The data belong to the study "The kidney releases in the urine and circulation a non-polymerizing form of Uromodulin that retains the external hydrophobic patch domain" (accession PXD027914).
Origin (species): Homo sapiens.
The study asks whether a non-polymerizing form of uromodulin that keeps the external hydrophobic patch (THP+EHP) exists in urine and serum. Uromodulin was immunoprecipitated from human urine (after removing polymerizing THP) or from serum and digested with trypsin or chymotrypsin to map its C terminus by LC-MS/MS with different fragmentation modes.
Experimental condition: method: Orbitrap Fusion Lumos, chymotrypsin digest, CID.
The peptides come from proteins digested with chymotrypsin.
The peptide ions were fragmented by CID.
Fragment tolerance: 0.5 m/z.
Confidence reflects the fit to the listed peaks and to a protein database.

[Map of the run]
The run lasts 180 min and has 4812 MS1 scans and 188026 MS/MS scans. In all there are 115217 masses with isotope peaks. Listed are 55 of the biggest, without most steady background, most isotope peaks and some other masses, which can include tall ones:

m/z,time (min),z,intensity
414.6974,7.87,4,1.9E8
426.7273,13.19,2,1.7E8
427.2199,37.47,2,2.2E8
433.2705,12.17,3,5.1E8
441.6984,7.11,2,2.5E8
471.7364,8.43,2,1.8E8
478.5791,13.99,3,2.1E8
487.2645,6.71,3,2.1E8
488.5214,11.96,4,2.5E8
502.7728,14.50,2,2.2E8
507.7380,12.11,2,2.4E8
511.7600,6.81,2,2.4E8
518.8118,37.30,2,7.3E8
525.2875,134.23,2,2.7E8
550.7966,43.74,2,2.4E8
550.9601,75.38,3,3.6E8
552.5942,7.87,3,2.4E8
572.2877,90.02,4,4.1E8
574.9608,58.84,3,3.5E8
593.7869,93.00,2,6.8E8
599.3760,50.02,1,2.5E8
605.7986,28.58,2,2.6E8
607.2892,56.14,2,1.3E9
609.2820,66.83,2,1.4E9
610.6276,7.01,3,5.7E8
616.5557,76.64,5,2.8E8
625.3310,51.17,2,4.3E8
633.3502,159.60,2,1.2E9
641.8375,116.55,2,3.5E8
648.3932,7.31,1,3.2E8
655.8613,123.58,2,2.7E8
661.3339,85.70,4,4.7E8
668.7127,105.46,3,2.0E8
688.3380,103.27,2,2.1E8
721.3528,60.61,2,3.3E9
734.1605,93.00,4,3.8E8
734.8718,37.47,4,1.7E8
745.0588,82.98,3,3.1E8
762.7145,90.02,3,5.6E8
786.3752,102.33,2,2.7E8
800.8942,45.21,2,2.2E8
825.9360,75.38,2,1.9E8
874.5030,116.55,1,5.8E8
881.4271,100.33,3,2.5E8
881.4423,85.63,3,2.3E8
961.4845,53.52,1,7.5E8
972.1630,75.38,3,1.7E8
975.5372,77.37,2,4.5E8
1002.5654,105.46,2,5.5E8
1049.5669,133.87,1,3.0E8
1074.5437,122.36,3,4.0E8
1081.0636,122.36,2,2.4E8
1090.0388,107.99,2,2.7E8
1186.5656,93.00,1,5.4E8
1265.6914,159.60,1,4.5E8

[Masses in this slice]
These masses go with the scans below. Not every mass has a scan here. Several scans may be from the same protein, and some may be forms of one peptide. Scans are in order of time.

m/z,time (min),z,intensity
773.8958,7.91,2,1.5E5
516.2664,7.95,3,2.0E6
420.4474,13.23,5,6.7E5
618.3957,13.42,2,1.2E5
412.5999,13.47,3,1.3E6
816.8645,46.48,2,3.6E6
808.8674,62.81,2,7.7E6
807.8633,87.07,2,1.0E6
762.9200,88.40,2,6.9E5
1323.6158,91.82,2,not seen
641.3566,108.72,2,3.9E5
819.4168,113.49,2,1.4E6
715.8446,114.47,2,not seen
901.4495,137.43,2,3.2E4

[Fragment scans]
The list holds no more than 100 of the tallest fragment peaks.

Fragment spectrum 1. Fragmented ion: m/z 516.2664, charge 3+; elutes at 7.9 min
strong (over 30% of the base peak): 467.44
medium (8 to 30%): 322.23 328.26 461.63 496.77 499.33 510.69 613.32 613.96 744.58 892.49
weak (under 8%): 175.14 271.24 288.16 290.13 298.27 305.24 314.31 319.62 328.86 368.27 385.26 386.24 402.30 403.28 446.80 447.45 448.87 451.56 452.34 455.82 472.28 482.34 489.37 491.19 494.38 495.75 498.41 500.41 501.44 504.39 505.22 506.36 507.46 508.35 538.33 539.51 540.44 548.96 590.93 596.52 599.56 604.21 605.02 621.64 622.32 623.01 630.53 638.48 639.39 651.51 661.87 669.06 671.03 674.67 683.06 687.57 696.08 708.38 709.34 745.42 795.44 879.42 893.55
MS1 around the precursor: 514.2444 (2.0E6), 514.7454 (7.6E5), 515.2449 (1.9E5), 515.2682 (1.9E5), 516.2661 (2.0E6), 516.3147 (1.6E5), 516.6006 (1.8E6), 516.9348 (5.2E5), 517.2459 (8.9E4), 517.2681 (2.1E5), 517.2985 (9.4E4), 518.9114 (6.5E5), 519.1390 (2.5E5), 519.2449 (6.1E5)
Ranked matches:
1) RNNNRPSGISERF [very high]
Annotation: y2-NH3 (305.24); y2 (322.23); b5^2 (328.26); b3 (385.26); y8^2 (446.80); b12^3 (461.63); b4 (499.33); b4 isotope (500.41); b9^2 (505.22); precursor-H2O^3 (510.69); y4 (538.33); y4 isotope (539.51); b10^2 (548.96); b11^2 (613.32); y12^2 (696.08); y6 (708.38); y6 isotope (709.34); y8 (892.49); y8 isotope (893.55)

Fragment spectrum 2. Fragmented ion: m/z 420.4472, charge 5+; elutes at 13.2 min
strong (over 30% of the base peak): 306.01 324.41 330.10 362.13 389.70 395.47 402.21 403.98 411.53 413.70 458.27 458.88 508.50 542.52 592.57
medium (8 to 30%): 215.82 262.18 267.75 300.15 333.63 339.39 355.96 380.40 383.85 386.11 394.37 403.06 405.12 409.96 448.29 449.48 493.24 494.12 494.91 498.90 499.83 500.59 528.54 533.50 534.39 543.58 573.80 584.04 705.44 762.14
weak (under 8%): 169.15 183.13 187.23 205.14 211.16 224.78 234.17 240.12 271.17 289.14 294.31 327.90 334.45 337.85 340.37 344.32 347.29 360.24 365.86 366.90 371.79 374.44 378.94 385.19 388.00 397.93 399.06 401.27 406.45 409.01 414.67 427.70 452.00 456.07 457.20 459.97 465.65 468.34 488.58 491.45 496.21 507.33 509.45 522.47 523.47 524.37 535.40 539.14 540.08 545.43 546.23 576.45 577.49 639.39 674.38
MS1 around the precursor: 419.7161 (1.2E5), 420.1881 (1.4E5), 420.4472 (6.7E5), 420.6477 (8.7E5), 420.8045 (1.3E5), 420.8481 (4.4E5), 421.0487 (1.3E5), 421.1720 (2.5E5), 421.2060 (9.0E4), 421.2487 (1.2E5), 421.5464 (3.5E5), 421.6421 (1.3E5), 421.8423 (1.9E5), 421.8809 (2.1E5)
Ranked matches: unassigned

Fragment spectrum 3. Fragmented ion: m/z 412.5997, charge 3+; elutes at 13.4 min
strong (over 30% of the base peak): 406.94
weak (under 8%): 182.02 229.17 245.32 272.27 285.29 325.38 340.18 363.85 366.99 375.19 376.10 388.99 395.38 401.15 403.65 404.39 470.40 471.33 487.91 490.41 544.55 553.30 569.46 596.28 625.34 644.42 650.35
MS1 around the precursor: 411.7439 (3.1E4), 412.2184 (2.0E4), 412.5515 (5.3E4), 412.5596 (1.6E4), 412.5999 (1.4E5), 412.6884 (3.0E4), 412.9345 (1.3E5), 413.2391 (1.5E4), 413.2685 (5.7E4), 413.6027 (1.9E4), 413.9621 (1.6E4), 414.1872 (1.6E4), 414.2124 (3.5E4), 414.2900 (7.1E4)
Ranked matches:
1) QQKPGKVPKLL [very high]
Annotation: precursor-H2O^3 (406.94); y4 (470.40); y4 isotope (471.33)

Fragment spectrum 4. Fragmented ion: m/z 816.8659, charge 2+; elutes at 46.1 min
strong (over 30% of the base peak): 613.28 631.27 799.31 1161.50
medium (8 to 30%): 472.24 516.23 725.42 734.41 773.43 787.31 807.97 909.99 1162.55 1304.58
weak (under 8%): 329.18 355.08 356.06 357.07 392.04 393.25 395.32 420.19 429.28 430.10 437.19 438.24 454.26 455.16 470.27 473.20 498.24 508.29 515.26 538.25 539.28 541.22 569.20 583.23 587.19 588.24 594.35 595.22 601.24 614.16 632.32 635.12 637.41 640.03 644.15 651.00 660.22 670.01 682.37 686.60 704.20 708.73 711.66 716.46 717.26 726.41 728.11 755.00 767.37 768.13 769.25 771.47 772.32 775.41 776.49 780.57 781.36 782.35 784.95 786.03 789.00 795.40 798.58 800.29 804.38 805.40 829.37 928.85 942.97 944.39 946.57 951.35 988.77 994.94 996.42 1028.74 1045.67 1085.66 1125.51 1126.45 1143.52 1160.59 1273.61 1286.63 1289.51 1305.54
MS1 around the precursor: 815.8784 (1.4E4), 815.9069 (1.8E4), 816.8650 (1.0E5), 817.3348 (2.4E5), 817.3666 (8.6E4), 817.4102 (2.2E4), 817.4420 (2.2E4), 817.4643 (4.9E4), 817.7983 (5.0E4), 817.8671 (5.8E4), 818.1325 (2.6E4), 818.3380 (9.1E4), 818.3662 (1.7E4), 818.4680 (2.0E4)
Ranked matches:
1) KNTQPIM[+15.9949]N[+0.9840]TN[+0.9840]GSYF [very high]
Annotation: y2 (329.18); b4-H2O (454.26); b4 (472.24); y4 (473.20); a5 (541.22); b6 (682.37); b13-H2O^2 (725.42); b13^2 (734.41); y7-NH3 (787.31); y7 (804.38); y7 isotope (805.40); precursor-H2O^2 (807.97); b7 (829.37); b8 (944.39); y8 (951.35); b10 (1160.59); y10 (1161.50); y10 isotope (1162.55); b12 (1304.58); b12 isotope (1305.54)

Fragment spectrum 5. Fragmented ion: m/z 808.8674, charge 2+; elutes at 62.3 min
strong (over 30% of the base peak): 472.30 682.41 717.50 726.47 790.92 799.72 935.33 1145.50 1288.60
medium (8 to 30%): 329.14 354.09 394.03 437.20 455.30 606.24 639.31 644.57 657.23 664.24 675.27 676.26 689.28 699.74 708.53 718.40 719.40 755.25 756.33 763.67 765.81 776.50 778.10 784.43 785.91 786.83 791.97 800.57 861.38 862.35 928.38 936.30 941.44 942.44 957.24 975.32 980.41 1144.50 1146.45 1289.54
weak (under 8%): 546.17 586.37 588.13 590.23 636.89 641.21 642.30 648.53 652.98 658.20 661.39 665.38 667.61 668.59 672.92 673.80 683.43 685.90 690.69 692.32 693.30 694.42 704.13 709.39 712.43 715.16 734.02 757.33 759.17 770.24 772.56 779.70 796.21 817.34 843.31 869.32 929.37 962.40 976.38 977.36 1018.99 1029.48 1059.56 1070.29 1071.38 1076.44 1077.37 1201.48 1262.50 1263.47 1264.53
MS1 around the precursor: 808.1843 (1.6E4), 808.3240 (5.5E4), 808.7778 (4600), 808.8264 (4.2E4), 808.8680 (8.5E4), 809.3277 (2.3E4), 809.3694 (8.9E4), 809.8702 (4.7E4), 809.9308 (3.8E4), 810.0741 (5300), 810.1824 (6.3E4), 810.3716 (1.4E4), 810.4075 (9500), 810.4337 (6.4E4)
Compared with scan 4, this peptide measures about 16.00 Da lighter. Shared peaks include that scan's b4, b6 and y2. Shifted by that mass, divided by the ion's charge: that scan's b8 to 928.38, b10 to 1144.50, b12 to 1288.60, b13^2 to 726.47, y8 to 935.33.
Ranked matches:
1) KNTQPIMN[+0.9840]TN[+0.9840]GSYF [very high]
Annotation: y2 (329.14); b4-NH3 or y4-H2O (455.30); b4 (472.30); y5 (588.13); b6 (682.41); b6 isotope (683.43); y6 (689.28); b13^2 (726.47); precursor-H2O^2 (799.72); b8 (928.38); b8 isotope (929.37); y8 (935.33); y8 isotope (936.30); b9 (1029.48); b10 (1144.50); y10 (1145.50); y10 isotope (1146.45); b11 (1201.48); b12 (1288.60); b12 isotope (1289.54)

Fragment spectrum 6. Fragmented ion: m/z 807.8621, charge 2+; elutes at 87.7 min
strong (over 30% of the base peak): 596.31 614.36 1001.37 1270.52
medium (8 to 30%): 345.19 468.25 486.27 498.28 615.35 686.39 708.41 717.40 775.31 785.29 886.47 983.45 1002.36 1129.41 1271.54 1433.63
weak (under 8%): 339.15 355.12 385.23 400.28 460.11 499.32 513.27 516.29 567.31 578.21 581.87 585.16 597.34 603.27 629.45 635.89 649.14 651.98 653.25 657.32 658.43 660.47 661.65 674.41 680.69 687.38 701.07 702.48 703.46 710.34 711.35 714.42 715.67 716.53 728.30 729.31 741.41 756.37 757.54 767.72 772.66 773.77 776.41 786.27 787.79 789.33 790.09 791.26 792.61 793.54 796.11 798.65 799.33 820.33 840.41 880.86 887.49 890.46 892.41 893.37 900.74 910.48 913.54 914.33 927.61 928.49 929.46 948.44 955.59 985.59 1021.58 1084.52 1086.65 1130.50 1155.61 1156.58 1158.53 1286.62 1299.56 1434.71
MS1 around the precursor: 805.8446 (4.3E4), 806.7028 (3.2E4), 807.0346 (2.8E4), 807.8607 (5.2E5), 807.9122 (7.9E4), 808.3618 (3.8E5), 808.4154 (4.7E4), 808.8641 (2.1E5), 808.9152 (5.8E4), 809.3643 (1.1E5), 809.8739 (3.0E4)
Ranked matches:
1) TITGLQPEDEADYY [very high]
Annotation: y2 (345.19); b4-H2O (355.12); y3 (460.11); b5-H2O (468.25); b5 (486.27); y4-H2O (513.27); b6-H2O (596.31); b6 (614.36); b6 isotope (615.35); y6 (775.31); y6 isotope (776.41); b8 (840.41); b9 (955.59); y8-H2O (983.45); y8 (1001.37); y8 isotope (1002.36); b10 (1084.52); y9 (1129.41); y9 isotope (1130.50); b11 (1155.61); b11 isotope (1156.58); b12 (1270.52); b12 isotope (1271.54); y11 (1299.56); b13 (1433.63); b13 isotope (1434.71)

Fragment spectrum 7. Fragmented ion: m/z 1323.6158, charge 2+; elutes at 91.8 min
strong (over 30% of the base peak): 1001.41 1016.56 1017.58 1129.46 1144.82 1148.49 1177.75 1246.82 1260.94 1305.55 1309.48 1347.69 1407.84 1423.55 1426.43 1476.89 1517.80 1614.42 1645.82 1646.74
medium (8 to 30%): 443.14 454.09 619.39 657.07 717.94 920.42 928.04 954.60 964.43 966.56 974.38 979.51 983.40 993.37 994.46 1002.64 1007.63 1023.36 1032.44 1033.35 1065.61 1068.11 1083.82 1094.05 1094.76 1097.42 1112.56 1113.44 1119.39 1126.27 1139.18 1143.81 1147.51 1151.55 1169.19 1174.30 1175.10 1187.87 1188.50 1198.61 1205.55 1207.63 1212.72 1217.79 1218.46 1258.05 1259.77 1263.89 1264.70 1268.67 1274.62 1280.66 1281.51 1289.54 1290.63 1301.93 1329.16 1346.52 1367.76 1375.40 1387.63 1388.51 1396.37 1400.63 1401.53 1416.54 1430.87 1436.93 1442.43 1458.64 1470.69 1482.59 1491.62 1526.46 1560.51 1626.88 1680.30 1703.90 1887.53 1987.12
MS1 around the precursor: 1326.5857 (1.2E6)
Compared with scan 6, the neutral mass is about 1031.51 Da heavier. The peaks in common include scan 6's y8 and y9. Shifted by that mass: that scan's b5 to 1517.80 (b16 here), b6 to 1645.82 (b17 here).
Ranked matches:
1) SASRSGNTASLTITGLQPEDEADYY [high]
Annotation: y8-H2O (983.40); y8 (1001.41); b11 (1032.44); b11 isotope (1033.35); y9 (1129.46); y11-H2O (1281.51); b14 (1347.69); b15-NH3 (1387.63); b15-NH3 isotope (1388.51); y12 (1400.63); b16 (1517.80); b17 (1645.82); b17 isotope (1646.74); b20 or y18 (1987.12)

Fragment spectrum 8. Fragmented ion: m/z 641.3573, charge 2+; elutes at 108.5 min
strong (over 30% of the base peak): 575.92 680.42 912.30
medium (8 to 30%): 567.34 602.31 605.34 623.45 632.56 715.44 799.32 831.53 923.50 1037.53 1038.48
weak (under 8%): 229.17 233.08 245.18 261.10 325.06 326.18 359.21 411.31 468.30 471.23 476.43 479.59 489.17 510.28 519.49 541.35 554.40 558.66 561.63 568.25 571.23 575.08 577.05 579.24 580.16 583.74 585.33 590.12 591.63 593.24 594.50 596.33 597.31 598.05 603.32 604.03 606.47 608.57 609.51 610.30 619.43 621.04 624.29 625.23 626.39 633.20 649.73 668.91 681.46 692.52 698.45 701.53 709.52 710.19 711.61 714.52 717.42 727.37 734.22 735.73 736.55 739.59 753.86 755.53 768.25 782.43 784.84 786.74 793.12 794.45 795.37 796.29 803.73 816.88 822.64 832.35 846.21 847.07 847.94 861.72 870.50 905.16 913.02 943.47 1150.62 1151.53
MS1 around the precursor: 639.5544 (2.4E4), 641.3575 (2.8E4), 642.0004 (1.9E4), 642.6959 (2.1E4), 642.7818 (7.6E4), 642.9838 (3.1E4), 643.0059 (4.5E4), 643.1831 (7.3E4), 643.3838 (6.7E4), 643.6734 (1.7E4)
Ranked matches:
1) LPQEVLNENLL [very high]
Annotation: y2 (245.18); y3 (359.21); b4 (468.30); y4-NH3 (471.23); b5 (567.34); b5 isotope (568.25); y5-NH3 (585.33); y5 (602.31); y5 isotope (603.32); precursor-H2O^2 (632.56); b6 (680.42); b6 isotope (681.46); y6 (715.44); b7 (794.45); b7 isotope (795.37); b8 (923.50); y8 (943.47); b9 (1037.53); b9 isotope (1038.48)

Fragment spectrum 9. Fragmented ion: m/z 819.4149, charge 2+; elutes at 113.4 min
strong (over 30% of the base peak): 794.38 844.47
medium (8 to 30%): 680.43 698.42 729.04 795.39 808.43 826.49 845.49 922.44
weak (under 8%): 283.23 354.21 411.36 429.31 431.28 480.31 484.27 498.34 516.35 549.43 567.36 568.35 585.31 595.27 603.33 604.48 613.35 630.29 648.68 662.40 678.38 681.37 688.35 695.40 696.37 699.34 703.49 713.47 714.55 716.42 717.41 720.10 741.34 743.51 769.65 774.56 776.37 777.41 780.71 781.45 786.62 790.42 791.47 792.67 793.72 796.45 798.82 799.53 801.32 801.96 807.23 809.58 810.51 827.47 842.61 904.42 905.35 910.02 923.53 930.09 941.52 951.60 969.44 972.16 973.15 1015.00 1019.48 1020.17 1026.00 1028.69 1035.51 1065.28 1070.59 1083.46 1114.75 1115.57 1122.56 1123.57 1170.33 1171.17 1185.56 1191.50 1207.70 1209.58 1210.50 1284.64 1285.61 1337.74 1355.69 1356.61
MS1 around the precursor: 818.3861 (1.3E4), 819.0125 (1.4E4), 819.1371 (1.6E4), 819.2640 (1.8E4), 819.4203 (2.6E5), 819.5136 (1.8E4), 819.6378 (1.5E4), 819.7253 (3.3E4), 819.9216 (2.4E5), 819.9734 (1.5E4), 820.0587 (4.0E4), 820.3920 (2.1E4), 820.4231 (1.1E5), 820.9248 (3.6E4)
Ranked matches:
1) TLTISSLQPEDVATY [very high]
Annotation: y2 (283.23); b6-H2O (585.31); b7-H2O (698.42); b7-H2O isotope (699.34); b7 (716.42); b7 isotope (717.41); y7-H2O (776.37); y7-H2O isotope (777.41); y7 (794.38); y7 isotope (795.39); precursor-H2O^2 (810.51); b8-H2O (826.49); b8 (844.47); b8 isotope (845.49); y8-H2O (904.42); y8 (922.44); y9 (1035.51); y10 (1122.56); y10 isotope (1123.57); y11 (1209.58); y11 isotope (1210.50); b12 (1284.64); b12 isotope (1285.61); b13 (1355.69); b13 isotope (1356.61)

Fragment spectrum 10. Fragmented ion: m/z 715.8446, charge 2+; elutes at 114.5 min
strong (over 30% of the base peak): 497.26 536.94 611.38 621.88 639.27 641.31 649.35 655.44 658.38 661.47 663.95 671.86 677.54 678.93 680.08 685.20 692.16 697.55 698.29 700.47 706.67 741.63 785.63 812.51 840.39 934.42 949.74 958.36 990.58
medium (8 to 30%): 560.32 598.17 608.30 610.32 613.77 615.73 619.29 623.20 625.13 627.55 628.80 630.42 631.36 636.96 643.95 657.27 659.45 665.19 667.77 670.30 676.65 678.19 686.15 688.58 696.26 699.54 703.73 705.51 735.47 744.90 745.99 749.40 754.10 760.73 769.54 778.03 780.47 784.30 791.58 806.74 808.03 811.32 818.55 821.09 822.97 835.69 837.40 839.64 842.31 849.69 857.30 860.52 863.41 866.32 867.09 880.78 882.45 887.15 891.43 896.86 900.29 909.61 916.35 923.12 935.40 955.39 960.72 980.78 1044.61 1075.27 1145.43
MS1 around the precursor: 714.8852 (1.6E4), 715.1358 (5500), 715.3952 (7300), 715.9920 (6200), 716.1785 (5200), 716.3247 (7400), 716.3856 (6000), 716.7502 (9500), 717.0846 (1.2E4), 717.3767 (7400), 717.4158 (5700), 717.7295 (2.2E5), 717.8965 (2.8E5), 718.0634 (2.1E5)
Ranked matches:
1) TDAPSFSDIPNPIG [high]
Annotation: y5 (497.26); y6 (610.32); b6 (619.29); precursor-H2O^2 (706.67); y8 (812.51); b9 (934.42); b9 isotope (935.40); b11 (1145.43)

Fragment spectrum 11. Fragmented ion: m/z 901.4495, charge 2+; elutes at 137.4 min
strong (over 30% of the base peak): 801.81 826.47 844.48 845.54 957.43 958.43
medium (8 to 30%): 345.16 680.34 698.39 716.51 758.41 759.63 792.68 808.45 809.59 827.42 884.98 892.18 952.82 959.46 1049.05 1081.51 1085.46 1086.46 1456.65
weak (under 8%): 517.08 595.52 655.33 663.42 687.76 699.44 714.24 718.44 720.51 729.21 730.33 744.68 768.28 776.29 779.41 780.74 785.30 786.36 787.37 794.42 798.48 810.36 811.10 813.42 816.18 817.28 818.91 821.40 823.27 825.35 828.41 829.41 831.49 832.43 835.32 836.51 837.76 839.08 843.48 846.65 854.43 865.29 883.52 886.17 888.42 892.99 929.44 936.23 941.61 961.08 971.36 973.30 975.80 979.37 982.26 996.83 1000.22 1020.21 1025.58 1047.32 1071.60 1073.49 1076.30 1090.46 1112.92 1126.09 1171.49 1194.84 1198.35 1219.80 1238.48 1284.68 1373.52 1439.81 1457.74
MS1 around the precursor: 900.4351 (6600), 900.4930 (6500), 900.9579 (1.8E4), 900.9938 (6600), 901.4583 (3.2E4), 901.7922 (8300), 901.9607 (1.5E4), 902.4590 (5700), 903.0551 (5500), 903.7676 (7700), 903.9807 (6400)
Ranked matches:
1) TLTISSLQPEDVATYY at M+1 [high]
Annotation: y2 (345.16); b7-H2O (698.39); b7 (716.51); b8-H2O (826.47); b8 (844.48); precursor-H2O^2 (892.18); b9 (941.61); y8 (957.43); y8 isotope (958.43); y9 (1085.46); y9 isotope (1086.46); b12 (1284.68); b14-NH3 (1439.81); b14 (1456.65); b14 isotope (1457.74)

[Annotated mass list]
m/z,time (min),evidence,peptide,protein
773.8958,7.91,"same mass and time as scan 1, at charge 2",RNNNRPSGISERF,IGLV10-54
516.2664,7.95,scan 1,RNNNRPSGISERF,IGLV10-54
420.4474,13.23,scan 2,not assigned,-
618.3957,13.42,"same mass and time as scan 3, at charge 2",QQKPGKVPKLL,IGKV1-27
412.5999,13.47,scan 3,QQKPGKVPKLL,IGKV1-27
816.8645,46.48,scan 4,KNTQPIM[+15.9949]N[+0.9840]TN[+0.9840]GSYF,-
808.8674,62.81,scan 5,KNTQPIMN[+0.9840]TN[+0.9840]GSYF,-
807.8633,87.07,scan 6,TITGLQPEDEADYY,IGLV10-54
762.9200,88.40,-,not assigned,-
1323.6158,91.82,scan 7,SASRSGNTASLTITGLQPEDEADYY,IGLV10-54
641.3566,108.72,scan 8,LPQEVLNENLL,"CSN1S1 of Bos taurus, a contaminant"
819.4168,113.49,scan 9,TLTISSLQPEDVATY,IGKV1-27 (or a close relative)
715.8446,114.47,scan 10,TDAPSFSDIPNPIG,"CSN1S1 of Bos taurus, a contaminant"
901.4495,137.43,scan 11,TLTISSLQPEDVATYY at M+1,IGKV1-27 (or a close relative)

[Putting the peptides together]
- Scans 1, 6 and 7: 3 peptides of Immunoglobulin lambda variable 10-54 (IGLV10-54, A0A075B6I4). These scans cover residues 70-107 of its 117 residues.
- Scans 3, 9 and 11: 3 peptides of Immunoglobulin kappa variable 1-27 (IGKV1-27, A0A075B6S5). These scans cover residues 59-69 and 94-109 of its 117 residues. 2 of the peptides could also come from a close relative.
- Scans 8 and 10: 2 peptides of Alpha-S1-casein (CSN1S1, P02662, Bos taurus), a common contaminant. These scans cover residues 26-36 and 189-202 of its 214 residues.